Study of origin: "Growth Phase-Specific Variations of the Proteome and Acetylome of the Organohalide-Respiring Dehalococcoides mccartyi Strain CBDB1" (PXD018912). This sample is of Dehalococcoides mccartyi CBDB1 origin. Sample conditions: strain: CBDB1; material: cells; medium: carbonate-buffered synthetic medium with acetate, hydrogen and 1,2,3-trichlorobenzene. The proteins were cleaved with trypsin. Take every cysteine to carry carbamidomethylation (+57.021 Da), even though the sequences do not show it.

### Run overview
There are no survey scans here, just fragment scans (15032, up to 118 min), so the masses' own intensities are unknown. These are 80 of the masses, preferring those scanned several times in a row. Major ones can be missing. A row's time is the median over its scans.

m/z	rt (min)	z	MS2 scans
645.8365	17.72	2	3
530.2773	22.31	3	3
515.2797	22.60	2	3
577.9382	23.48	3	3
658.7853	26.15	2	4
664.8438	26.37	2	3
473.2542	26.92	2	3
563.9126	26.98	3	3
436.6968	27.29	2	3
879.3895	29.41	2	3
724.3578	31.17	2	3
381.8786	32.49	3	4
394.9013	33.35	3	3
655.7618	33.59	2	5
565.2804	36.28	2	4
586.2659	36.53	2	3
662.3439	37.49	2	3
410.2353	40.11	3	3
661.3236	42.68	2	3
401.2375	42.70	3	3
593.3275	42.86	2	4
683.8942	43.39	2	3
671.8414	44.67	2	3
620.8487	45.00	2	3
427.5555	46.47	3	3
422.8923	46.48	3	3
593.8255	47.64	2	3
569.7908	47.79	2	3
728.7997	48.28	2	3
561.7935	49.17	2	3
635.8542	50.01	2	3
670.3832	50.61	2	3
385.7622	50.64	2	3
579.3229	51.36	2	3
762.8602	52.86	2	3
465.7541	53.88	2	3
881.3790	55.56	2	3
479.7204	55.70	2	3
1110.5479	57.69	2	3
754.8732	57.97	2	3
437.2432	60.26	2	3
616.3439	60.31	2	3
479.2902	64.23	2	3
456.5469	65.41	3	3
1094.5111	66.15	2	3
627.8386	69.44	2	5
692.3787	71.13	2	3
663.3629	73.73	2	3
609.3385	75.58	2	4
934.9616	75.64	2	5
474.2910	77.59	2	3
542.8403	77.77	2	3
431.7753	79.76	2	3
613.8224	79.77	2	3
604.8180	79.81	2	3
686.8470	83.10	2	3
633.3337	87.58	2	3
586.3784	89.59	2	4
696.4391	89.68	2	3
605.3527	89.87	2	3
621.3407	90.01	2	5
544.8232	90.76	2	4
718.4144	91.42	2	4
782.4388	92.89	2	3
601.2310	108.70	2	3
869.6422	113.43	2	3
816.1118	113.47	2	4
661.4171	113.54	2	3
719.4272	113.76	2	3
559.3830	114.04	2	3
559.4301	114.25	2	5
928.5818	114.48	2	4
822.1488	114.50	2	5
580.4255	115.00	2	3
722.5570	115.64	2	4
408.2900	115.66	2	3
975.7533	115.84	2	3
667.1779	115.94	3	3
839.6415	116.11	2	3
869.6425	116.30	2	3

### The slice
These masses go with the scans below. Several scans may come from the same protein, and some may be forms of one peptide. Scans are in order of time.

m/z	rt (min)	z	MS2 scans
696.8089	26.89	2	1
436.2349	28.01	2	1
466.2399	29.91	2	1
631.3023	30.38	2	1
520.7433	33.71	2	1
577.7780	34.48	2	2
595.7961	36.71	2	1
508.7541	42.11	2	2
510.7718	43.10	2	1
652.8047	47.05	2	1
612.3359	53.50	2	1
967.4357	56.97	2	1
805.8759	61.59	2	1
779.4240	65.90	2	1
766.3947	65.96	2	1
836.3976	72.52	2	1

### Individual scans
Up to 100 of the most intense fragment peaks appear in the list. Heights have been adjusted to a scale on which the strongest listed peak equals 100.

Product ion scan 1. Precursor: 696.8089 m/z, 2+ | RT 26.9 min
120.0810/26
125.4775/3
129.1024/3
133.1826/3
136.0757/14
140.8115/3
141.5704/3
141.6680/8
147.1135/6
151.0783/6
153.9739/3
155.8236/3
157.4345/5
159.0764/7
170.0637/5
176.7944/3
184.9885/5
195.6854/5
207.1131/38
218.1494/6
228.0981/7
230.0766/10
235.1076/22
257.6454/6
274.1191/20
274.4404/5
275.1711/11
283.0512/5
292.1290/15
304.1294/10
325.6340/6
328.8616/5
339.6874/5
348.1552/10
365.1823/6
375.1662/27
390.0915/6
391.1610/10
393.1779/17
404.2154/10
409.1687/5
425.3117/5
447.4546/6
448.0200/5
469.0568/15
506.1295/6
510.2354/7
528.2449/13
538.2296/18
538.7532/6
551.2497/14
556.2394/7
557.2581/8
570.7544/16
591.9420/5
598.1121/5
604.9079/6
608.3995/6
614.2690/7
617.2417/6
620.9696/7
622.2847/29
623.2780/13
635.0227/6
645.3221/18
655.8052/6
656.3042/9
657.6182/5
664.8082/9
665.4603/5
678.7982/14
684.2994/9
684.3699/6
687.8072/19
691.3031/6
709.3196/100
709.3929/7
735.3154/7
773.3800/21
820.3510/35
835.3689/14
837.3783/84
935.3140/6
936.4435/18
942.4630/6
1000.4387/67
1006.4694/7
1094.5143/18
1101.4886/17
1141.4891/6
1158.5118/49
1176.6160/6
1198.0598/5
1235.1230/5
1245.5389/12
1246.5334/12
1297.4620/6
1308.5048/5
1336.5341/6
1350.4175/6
Potential peptides: {"FSGTYQSAM(+15.99)EGAK": "99%"}
Assigned peaks: {"120.0810": "imm. F", "129.1024": "y1-H2O", "136.0757": "imm. Y", "147.1135": "y1", "159.0764": "internal-GT", "207.1131": "a2", "218.1494": "y2", "235.1076": "b2", "274.1191": "b3-H2O", "275.1711": "y3", "292.1290": "b3", "365.1823": "a4", "375.1662": "b4-H2O", "393.1779": "b4", "404.2154": "y4", "409.1687": "internal-SGTY", "528.2449": "a5", "538.2296": "b5-H2O", "551.2497": "y5", "556.2394": "b5", "570.7544": "y11-H2O^2+", "614.2690": "y12-H2O^2+", "622.2847": "y6", "623.2780": "y12^2+", "645.3221": "y7-CH4SO", "656.3042": "a6", "664.8082": "p-CH4SO^2+", "684.2994": "b6", "687.8072": "p-H2O^2+", "691.3031": "y7-H2O", "709.3196": "y7", "773.3800": "y8-CH4SO", "820.3510": "y8-NH3", "837.3783": "y8", "936.4435": "y9-CH4SO", "1000.4387": "y9", "1094.5143": "y11-CH4SO", "1101.4886": "y10", "1141.4891": "y11-NH3", "1158.5118": "y11", "1245.5389": "y12", "1246.5334": "y12 M+1"}

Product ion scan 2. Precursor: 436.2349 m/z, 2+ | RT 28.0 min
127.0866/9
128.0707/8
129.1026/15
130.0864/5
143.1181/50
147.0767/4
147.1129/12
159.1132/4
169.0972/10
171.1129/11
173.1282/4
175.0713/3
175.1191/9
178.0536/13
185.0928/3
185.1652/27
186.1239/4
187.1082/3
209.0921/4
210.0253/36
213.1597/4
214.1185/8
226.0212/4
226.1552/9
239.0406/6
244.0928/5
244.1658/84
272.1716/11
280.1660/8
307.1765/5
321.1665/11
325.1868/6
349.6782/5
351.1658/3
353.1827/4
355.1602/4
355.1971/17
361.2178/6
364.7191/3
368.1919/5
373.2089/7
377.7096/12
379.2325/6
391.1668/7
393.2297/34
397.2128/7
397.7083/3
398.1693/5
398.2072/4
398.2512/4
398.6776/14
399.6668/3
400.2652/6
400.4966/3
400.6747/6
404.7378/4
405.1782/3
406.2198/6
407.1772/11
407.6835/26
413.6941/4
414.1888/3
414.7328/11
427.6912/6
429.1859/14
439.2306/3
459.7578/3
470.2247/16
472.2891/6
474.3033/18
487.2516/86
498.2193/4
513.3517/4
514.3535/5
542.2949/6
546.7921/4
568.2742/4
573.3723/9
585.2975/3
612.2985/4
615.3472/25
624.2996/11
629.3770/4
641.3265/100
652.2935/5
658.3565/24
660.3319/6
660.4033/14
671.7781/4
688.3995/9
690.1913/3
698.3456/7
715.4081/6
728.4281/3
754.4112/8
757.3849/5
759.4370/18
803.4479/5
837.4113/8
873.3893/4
Potential peptides: no reliable match

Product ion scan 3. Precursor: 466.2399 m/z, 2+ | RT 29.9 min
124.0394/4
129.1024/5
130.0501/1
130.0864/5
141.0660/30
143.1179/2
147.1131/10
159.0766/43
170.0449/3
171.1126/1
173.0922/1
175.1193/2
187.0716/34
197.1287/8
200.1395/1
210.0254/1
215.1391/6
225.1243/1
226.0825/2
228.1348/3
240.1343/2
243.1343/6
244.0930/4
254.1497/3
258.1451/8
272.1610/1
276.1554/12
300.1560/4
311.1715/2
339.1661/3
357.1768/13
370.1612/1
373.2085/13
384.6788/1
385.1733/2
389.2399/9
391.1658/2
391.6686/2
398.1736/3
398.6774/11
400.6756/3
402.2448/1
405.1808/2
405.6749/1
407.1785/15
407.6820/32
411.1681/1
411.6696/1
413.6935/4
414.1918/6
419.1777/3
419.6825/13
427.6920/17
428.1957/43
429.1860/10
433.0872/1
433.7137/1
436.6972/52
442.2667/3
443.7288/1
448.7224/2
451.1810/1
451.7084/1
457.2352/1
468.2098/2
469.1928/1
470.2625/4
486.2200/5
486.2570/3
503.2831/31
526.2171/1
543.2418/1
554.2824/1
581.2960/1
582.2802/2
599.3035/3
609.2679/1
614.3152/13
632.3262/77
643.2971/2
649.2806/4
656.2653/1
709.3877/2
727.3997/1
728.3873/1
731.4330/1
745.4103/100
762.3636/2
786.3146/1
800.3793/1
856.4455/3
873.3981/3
Potential peptides: {"GEIENLEK": "99%"}
Assigned peaks: {"129.1024": "y1-H2O", "130.0864": "y1-NH3", "147.1131": "y1", "159.0766": "a2", "187.0716": "b2", "200.1395": "internal-NL-CO", "215.1391": "internal-EI-CO", "225.1243": "internal-EI-H2O", "226.0825": "internal-EN-H2O", "228.1348": "internal-NL", "243.1343": "internal-EI", "244.0930": "internal-EN", "258.1451": "y2-H2O", "272.1610": "a3", "276.1554": "y2", "300.1560": "b3", "339.1661": "internal-IEN-H2O", "357.1768": "internal-IEN", "373.2085": "y6^2+", "389.2399": "y3", "457.2352": "p-H2O^2+", "470.2625": "internal-IENL", "486.2200": "internal-EIEN", "486.2570": "y4-NH3", "503.2831": "y4", "526.2171": "b5-NH3", "543.2418": "b5", "614.3152": "y5-H2O", "632.3262": "y5", "727.3997": "y6-H2O", "728.3873": "y6-NH3", "745.4103": "y6", "856.4455": "y7-H2O"}

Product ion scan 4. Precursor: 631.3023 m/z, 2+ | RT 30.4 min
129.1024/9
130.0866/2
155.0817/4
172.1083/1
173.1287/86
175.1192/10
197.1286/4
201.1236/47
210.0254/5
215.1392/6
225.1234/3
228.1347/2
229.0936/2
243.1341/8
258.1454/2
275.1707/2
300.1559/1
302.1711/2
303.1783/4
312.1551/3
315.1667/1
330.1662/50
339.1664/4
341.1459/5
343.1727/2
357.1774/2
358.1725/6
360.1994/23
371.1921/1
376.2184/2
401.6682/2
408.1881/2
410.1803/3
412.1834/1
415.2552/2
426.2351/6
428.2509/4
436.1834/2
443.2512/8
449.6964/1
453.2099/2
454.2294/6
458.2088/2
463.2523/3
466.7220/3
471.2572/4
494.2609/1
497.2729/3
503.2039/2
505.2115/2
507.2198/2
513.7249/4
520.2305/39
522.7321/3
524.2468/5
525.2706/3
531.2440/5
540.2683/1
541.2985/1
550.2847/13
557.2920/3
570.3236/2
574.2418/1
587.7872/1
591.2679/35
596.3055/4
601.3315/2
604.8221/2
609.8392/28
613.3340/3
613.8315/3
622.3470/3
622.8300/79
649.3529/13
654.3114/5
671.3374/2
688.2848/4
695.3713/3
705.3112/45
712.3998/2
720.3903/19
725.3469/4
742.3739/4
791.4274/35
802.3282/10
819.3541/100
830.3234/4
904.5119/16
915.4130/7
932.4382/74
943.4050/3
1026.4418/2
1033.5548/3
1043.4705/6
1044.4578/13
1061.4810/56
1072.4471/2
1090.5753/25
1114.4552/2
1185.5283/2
Potential peptides: {"SLELNNACGQR": "99%"}
Assigned peaks: {"173.1287": "a2", "175.1192": "y1", "201.1236": "b2", "215.1392": "internal-LE-CO", "225.1234": "internal-LE-H2O", "228.1347": "internal-LN", "229.0936": "internal-NN", "243.1341": "internal-LE", "302.1711": "a3", "303.1783": "y2", "312.1551": "b3-H2O", "330.1662": "b3", "339.1664": "internal-ELN-H2O", "343.1727": "y3-NH3", "357.1774": "internal-ELN", "360.1994": "y3", "401.6682": "y7-NH3^2+", "410.1803": "y7^2+", "415.2552": "a4", "443.2512": "b4", "458.2088": "y8-NH3^2+", "466.7220": "y8^2+", "503.2039": "y4-NH3", "520.2305": "y4", "522.7321": "y9-NH3^2+", "531.2440": "y9^2+", "540.2683": "b5-NH3", "557.2920": "b5", "574.2418": "y5-NH3", "587.7872": "y10^2+", "591.2679": "y5", "654.3114": "b6-NH3", "671.3374": "b6", "688.2848": "y6-NH3", "705.3112": "y6", "725.3469": "b7-NH3", "742.3739": "b7", "802.3282": "y7-NH3", "819.3541": "y7", "915.4130": "y8-NH3", "932.4382": "y8", "1043.4705": "y9-H2O", "1044.4578": "y9-NH3", "1061.4810": "y9"}

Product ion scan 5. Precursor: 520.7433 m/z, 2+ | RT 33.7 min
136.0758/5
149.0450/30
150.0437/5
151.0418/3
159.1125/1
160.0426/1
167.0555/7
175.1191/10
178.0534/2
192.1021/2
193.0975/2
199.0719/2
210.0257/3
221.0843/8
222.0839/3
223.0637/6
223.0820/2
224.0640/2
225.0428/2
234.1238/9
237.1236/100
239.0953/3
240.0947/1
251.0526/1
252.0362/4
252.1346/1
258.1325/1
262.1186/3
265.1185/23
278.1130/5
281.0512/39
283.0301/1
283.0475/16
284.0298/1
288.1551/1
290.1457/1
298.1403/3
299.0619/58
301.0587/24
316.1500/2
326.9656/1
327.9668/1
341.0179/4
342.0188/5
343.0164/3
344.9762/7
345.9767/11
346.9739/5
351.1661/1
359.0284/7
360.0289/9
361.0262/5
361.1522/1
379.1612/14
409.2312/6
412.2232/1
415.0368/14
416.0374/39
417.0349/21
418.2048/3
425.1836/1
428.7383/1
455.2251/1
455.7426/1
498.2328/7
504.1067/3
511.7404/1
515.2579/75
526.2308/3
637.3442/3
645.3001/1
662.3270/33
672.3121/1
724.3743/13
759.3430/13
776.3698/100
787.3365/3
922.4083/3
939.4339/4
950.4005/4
Potential peptides: {"TYNFPQDR": "99%"}
Assigned peaks: {"136.0758": "imm. Y", "175.1191": "y1", "234.1238": "internal-NF-CO", "237.1236": "a2", "258.1325": "y4^2+", "262.1186": "internal-NF", "265.1185": "b2", "278.1130": "internal-YN", "290.1457": "y2", "351.1661": "a3", "361.1522": "b3-H2O", "379.1612": "b3", "418.2048": "y3", "425.1836": "internal-YNF", "498.2328": "y4-NH3", "511.7404": "p-H2O^2+", "515.2579": "y4", "526.2308": "b4", "645.3001": "y5-NH3", "662.3270": "y5", "759.3430": "y6-NH3", "776.3698": "y6", "922.4083": "y7-NH3", "939.4339": "y7"}

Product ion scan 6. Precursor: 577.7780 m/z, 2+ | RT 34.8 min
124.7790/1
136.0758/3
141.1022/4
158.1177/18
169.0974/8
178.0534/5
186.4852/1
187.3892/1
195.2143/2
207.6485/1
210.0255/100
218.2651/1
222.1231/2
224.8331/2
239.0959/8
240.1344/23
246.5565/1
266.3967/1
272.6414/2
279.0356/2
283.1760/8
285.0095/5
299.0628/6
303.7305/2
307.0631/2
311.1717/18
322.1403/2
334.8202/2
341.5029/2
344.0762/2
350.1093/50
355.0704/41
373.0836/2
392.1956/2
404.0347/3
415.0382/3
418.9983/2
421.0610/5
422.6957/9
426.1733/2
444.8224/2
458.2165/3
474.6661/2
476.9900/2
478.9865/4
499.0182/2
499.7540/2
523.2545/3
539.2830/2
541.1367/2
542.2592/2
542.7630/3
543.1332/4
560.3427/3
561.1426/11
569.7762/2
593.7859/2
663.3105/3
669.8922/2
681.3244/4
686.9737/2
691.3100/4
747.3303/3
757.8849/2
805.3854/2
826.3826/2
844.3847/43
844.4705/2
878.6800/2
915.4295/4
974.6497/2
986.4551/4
Potential peptides: no confident match

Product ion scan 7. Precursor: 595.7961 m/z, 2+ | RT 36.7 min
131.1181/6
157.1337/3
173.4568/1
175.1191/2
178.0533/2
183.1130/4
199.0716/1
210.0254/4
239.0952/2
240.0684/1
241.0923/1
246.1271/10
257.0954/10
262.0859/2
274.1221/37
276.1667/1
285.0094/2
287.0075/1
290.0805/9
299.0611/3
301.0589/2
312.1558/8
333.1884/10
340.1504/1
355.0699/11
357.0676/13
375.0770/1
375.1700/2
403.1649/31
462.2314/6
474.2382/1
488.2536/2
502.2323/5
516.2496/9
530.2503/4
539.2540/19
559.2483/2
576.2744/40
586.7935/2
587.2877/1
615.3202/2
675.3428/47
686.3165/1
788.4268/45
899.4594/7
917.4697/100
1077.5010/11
Potential peptides: {"LCELVNEGTR": "99%"}
Assigned peaks: {"175.1191": "y1", "246.1271": "a2", "262.0859": "internal-CE-CO", "274.1221": "b2", "276.1667": "y2", "290.0805": "internal-CE", "333.1884": "y3", "375.1700": "a3", "403.1649": "b3", "462.2314": "y4", "488.2536": "a4", "502.2323": "internal-CELV", "516.2496": "b4", "530.2503": "y9-H2O^2+", "539.2540": "y9^2+", "559.2483": "y5-NH3", "576.2744": "y5", "586.7935": "p-H2O^2+", "587.2877": "p-NH3^2+", "615.3202": "b5", "675.3428": "y6", "788.4268": "y7", "899.4594": "y8-H2O", "917.4697": "y8", "1077.5010": "y9"}

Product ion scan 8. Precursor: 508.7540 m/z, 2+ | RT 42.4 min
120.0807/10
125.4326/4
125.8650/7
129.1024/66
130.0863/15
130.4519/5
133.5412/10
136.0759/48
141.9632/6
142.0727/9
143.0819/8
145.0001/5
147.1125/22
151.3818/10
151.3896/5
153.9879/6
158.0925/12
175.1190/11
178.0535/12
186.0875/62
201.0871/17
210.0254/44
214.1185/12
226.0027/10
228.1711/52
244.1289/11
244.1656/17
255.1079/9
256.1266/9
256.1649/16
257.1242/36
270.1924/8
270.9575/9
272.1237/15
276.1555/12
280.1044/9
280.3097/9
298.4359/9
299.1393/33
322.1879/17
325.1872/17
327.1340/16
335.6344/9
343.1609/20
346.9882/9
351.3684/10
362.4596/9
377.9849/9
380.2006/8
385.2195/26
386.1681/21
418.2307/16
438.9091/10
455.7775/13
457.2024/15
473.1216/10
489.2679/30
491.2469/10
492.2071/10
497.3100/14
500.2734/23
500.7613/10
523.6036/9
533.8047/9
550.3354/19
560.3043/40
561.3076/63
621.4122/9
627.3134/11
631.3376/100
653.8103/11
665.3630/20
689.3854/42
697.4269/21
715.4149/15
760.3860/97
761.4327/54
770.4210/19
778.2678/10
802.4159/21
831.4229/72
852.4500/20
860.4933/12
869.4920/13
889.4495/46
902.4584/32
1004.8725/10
Potential peptides: unknown

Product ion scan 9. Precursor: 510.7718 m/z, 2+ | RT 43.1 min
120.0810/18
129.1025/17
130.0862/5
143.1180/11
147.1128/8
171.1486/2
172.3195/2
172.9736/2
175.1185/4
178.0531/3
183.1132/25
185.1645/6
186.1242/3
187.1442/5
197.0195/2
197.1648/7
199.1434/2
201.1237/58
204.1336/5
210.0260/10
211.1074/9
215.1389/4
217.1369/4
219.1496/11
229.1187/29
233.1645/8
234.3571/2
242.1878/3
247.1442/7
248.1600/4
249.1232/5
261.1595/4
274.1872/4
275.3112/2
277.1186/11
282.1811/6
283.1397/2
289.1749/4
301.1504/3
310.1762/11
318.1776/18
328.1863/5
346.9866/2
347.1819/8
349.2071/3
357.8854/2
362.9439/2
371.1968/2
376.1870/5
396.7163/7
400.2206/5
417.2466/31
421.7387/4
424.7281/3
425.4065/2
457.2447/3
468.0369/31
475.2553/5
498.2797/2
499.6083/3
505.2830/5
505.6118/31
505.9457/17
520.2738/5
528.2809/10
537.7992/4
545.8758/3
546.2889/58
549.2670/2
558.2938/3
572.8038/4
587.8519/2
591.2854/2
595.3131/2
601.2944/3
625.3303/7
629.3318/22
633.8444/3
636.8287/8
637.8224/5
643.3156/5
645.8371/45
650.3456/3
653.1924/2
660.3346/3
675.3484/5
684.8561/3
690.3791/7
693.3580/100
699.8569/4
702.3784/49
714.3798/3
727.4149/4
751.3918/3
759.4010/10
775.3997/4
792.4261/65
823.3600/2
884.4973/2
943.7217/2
Potential peptides: {"EVVFEVNGK": "99%"}
Assigned peaks: {"120.0810": "imm. F", "129.1025": "y1-H2O", "130.0862": "y1-NH3", "147.1128": "y1", "171.1486": "internal-VV-CO", "186.1242": "y2-H2O", "199.1434": "internal-VV", "201.1237": "a2", "204.1336": "y2", "211.1074": "b2-H2O", "219.1496": "internal-VF-CO", "229.1187": "b2", "247.1442": "internal-VF", "249.1232": "internal-FE-CO", "277.1186": "internal-FE", "301.1504": "y3-NH3", "310.1762": "b3-H2O", "318.1776": "y3", "328.1863": "b3", "347.1819": "y6^2+", "376.1870": "internal-VFE", "396.7163": "y7^2+", "400.2206": "y4-NH3", "417.2466": "y4", "457.2447": "b4-H2O", "475.2553": "b4", "528.2809": "y5-H2O", "546.2889": "y5", "675.3484": "y6-H2O", "693.3580": "y6", "775.3997": "y7-NH3", "792.4261": "y7"}

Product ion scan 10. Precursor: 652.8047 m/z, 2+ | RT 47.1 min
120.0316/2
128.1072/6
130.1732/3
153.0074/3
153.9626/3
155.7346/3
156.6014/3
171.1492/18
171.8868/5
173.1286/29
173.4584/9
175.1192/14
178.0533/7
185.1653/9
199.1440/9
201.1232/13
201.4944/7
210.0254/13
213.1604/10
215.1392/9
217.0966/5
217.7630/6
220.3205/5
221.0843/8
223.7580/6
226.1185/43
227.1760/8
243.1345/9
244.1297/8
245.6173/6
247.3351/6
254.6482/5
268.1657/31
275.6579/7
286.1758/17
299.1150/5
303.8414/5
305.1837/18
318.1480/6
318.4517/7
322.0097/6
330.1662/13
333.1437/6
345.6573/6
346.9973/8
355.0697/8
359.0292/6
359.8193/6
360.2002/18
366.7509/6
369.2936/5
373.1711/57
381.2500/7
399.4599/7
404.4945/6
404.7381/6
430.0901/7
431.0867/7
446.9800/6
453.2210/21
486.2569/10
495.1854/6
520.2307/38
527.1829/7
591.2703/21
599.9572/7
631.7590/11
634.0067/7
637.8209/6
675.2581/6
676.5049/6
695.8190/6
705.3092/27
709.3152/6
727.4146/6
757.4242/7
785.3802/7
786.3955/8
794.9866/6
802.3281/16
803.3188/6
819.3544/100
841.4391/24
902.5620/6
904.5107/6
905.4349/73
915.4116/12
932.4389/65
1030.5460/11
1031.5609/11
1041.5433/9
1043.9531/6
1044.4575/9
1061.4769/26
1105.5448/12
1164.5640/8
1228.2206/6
Compared with scan 4, this peptide measures about 43.00 Da heavier. Recurring here: scan 4's y1, y3, y4, y5, y6, y7, y8 and y9. Shifted by that mass: that scan's b2 to 244.1297, b3 to 373.1711, b4 to 486.2569, b7 to 785.3802.
Potential peptides: {"(+43.01)-SLELNNACGQR": "90%"}
Assigned peaks: {"175.1192": "y1", "226.1185": "b2-H2O", "244.1297": "b2", "360.2002": "y3", "373.1711": "b3", "486.2569": "b4", "520.2307": "y4", "591.2703": "y5", "705.3092": "y6", "785.3802": "b7", "802.3281": "y7-NH3", "819.3544": "y7", "915.4116": "y8-NH3", "932.4389": "y8", "1044.4575": "y9-NH3", "1061.4769": "y9"}

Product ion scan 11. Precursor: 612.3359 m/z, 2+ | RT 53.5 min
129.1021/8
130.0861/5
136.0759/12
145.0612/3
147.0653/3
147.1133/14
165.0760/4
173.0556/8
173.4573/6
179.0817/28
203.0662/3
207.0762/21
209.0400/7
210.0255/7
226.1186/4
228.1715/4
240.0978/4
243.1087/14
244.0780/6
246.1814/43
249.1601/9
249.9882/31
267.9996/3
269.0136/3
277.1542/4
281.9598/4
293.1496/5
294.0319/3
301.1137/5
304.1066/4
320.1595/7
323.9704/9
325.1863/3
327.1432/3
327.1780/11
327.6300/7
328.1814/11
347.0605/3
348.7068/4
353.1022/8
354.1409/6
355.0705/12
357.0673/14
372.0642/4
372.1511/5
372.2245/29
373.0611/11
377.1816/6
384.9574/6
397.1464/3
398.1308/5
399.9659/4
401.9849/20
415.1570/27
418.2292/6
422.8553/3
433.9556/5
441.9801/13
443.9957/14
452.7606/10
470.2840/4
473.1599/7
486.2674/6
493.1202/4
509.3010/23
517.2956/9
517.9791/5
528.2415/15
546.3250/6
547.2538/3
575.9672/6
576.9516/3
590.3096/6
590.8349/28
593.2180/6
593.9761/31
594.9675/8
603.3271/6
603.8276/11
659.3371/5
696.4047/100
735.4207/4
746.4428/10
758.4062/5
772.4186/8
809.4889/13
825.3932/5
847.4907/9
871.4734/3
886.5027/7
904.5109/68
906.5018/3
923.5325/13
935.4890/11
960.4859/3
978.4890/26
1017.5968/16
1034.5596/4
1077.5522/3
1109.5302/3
Potential peptides: {"(+43.01)-YIGTSLKGDVK": "85%"}
Assigned peaks: {"129.1021": "y1-H2O", "130.0861": "y1-NH3", "136.0759": "imm. Y", "147.1133": "y1", "179.0817": "a1", "207.0762": "b1", "228.1715": "y2-H2O", "246.1814": "y2", "320.1595": "b2", "377.1816": "b3", "418.2292": "y4", "452.7606": "y9^2+", "509.3010": "y10^2+", "546.3250": "y5", "547.2538": "b5-H2O", "603.3271": "p-H2O^2+", "603.8276": "p-NH3^2+", "746.4428": "y7", "847.4907": "y8", "886.5027": "y9-H2O", "904.5109": "y9", "960.4859": "b9-H2O", "978.4890": "b9", "1017.5968": "y10", "1077.5522": "b10"}

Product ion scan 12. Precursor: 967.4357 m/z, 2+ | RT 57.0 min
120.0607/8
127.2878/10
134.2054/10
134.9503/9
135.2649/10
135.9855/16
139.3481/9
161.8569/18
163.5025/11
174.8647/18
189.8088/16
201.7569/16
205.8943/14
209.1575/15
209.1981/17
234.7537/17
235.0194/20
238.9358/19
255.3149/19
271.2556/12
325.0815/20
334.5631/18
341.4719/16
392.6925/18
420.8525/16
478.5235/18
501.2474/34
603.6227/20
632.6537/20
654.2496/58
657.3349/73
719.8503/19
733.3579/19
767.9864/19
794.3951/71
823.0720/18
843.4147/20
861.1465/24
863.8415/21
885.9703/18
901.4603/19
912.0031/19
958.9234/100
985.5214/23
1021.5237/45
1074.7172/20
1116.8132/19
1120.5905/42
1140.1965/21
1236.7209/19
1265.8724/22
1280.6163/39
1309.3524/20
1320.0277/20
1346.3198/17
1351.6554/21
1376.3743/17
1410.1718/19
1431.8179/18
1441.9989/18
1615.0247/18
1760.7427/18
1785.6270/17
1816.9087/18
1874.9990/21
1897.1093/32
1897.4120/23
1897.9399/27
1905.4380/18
Potential peptides: {"(-17.03)-QNQDNACVNLHGVYYR": "99%"}
Assigned peaks: {"501.2474": "y3", "654.2496": "b6", "657.3349": "y5", "733.3579": "y12^2+", "794.3951": "y6", "958.9234": "p-NH3^2+", "1021.5237": "y8", "1120.5905": "y9", "1280.6163": "y10", "1351.6554": "y11"}

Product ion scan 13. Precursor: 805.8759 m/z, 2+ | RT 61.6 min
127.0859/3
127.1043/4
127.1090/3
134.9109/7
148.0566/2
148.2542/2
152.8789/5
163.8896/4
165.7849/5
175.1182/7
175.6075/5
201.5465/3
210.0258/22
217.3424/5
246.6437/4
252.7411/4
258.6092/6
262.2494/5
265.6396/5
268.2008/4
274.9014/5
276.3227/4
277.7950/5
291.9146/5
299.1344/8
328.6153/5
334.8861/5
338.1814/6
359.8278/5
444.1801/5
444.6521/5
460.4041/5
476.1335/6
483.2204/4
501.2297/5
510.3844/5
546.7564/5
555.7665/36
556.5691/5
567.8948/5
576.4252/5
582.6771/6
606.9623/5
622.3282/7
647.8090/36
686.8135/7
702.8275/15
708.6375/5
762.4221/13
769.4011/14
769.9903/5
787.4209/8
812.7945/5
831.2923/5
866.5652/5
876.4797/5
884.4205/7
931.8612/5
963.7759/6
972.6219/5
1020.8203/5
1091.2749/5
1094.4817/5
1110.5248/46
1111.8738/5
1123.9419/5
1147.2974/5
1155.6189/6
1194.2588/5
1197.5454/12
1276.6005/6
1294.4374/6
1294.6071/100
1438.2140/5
Potential peptides: {"TSQPSPEDFANVYR": "99%"}
Assigned peaks: {"175.1182": "y1", "299.1344": "b3-H2O", "338.1814": "y2", "483.2204": "b5-H2O", "501.2297": "b5", "546.7564": "y9-H2O^2+", "555.7665": "y9^2+", "622.3282": "y5", "647.8090": "y11^2+", "702.8275": "y12-H2O^2+", "769.4011": "y6", "884.4205": "y7", "1110.5248": "y9", "1197.5454": "y10", "1276.6005": "y11-H2O", "1294.6071": "y11"}

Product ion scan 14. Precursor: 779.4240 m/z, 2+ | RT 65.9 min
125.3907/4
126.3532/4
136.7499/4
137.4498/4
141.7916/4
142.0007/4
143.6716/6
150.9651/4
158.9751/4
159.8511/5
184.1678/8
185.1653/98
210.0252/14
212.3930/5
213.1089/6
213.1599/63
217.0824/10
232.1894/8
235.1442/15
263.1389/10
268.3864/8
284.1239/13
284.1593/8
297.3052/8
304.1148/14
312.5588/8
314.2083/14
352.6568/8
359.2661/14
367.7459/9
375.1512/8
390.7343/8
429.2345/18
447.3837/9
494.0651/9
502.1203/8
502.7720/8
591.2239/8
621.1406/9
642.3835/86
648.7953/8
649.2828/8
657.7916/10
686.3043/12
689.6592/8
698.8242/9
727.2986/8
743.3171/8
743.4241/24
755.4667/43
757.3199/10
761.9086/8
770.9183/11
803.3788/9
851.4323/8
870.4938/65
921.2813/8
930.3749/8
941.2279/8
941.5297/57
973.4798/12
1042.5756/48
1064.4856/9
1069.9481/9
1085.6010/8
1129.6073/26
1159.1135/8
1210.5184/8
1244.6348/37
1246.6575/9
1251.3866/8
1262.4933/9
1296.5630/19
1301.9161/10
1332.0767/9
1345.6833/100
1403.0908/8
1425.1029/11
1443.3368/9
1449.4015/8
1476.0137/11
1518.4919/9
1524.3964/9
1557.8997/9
Potential peptides: {"IVTDSTADLPADIVK": "50%", "IVTDSTADLPADLVK": "50%"}
The sequence fits with Ile and with Leu.
Assigned peaks for the first candidate: {"185.1653": "a2", "213.1599": "b2", "217.0824": "internal-TD", "284.1239": "internal-PAD", "304.1148": "internal-TDS", "314.2083": "b3", "359.2661": "y3", "375.1512": "internal-DSTA", "429.2345": "b4", "642.3835": "y6", "755.4667": "y7", "803.3788": "b8", "870.4938": "y8", "941.5297": "y9", "1042.5756": "y10", "1129.6073": "y11", "1244.6348": "y12", "1345.6833": "y13"}

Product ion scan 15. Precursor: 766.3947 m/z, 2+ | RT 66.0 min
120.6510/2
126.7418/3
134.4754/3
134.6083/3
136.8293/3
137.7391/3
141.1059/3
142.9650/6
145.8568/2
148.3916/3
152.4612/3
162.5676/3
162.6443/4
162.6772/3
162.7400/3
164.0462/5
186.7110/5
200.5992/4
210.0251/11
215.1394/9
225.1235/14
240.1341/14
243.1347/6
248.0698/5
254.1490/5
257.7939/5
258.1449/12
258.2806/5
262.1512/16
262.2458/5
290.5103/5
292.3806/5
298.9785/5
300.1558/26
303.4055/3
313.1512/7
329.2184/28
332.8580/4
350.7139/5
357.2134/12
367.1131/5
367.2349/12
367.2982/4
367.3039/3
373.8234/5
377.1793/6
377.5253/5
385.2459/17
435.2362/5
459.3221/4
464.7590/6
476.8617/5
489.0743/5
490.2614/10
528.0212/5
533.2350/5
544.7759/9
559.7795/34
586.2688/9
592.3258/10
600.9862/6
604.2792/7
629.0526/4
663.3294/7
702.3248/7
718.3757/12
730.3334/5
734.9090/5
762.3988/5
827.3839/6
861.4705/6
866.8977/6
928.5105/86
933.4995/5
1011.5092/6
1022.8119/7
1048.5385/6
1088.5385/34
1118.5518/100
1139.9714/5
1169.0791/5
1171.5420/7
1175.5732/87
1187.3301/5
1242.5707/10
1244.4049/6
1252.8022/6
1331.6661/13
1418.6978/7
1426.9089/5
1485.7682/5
Potential peptides: {"ISGVSCPIEVIDSR": "50%", "LSGVSCPIEVIDSR": "50%"}
The sequence fits with Ile and with Leu.
Assigned peaks for the first candidate: {"240.1341": "b3-H2O", "258.1449": "b3", "262.1512": "y2", "329.2184": "a4", "357.2134": "b4", "377.1793": "y3", "464.7590": "y8^2+", "490.2614": "y4", "544.7759": "y9^2+", "586.2688": "b6-H2O", "604.2792": "b6", "718.3757": "y6", "928.5105": "y8", "1088.5385": "y9", "1175.5732": "y10", "1331.6661": "y12", "1418.6978": "y13"}
Likely co-fragmented peptide: ELGIPCVVGTGEATK, 2+, precursor 765.90. Ions: b2 243.1347, b3 300.1558, y7 663.3294, y8 762.3988, y9 861.4705, y11 1118.5518

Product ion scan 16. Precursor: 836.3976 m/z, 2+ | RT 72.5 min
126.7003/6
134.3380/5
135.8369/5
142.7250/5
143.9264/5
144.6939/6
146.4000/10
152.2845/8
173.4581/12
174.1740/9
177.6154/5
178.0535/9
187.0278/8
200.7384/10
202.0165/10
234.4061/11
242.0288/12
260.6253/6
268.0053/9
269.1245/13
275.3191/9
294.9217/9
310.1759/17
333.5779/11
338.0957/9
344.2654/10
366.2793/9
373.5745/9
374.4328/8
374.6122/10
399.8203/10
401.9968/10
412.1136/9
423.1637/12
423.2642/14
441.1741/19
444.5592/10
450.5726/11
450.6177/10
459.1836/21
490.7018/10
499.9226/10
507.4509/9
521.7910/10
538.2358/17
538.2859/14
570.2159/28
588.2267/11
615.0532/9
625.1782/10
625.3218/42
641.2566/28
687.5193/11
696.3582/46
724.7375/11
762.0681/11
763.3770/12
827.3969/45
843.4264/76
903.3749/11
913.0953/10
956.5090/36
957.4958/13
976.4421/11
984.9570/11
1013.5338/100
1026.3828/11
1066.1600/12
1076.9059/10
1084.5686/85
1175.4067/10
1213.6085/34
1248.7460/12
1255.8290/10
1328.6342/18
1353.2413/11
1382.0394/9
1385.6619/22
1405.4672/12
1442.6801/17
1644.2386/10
Potential peptides: {"AGTGGDEAGLFASDLYK": "99%"}
Assigned peaks: {"269.1245": "b4-H2O", "310.1759": "y2", "423.2642": "y3", "441.1741": "b6-H2O", "459.1836": "b6", "538.2859": "y4", "570.2159": "b7-H2O", "588.2267": "b7", "625.3218": "y5", "641.2566": "b8-H2O", "696.3582": "y6", "827.3969": "p-H2O^2+", "843.4264": "y7", "956.5090": "y8", "976.4421": "b11", "1013.5338": "y9", "1084.5686": "y10", "1213.6085": "y11", "1328.6342": "y12", "1385.6619": "y13", "1442.6801": "y14"}

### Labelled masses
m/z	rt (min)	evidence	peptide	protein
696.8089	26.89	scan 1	FSGTYQSAM(+15.99)EGAK	cbdbA124
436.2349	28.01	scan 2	unknown	-
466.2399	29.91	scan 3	GEIENLEK	prfA
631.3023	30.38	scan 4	SLELNNACGQR	Glutamate synthase alpha subunit C-terminal domain-containing protein (A0A916NZI3)
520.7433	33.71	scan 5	TYNFPQDR	prfA
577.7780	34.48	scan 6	unknown	-
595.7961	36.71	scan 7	LCELVNEGTR	Glutamate synthase alpha subunit C-terminal domain-containing protein (A0A916NZI3)
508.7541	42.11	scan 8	unknown	-
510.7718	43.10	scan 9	EVVFEVNGK	prfA
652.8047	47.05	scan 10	(+43.01)-SLELNNACGQR	Glutamate synthase alpha subunit C-terminal domain-containing protein (A0A916NZI3)
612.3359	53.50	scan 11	(+43.01)-YIGTSLKGDVK	Glutamate synthase alpha subunit C-terminal domain-containing protein (A0A916NZI3)
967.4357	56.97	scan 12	(-17.03)-QNQDNACVNLHGVYYR	Glutamate synthase alpha subunit C-terminal domain-containing protein (A0A916NZI3)
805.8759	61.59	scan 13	TSQPSPEDFANVYR	cbdbA124
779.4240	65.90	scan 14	IVTDSTADLPADIVK (I or L uncertain)	cbdbA124
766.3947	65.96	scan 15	ISGVSCPIEVIDSR (I or L uncertain)	cbdbA124
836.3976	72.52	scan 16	AGTGGDEAGLFASDLYK	prfA

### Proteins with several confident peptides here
- Scans 1, 13, 14 and 15: 4 peptides of DegV family protein (cbdbA124, A0A916KLI1). These scans cover residues 5-19, 61-74 and 93-119 of its 279 residues.
- Scans 3, 5, 9 and 16: 4 peptides of Peptide chain release factor 1 (prfA, Q3ZYA9). These scans cover residues 79-86, 116-132, 160-168 and 307-314 of its 355 residues.
- Scans 4, 7, 10, 11 and 12: 4 peptides of Glutamate synthase alpha subunit C-terminal domain-containing protein (cbdbA1054, A0A916NZI3). These scans cover residues 8-23 and 29-60 of its 256 residues.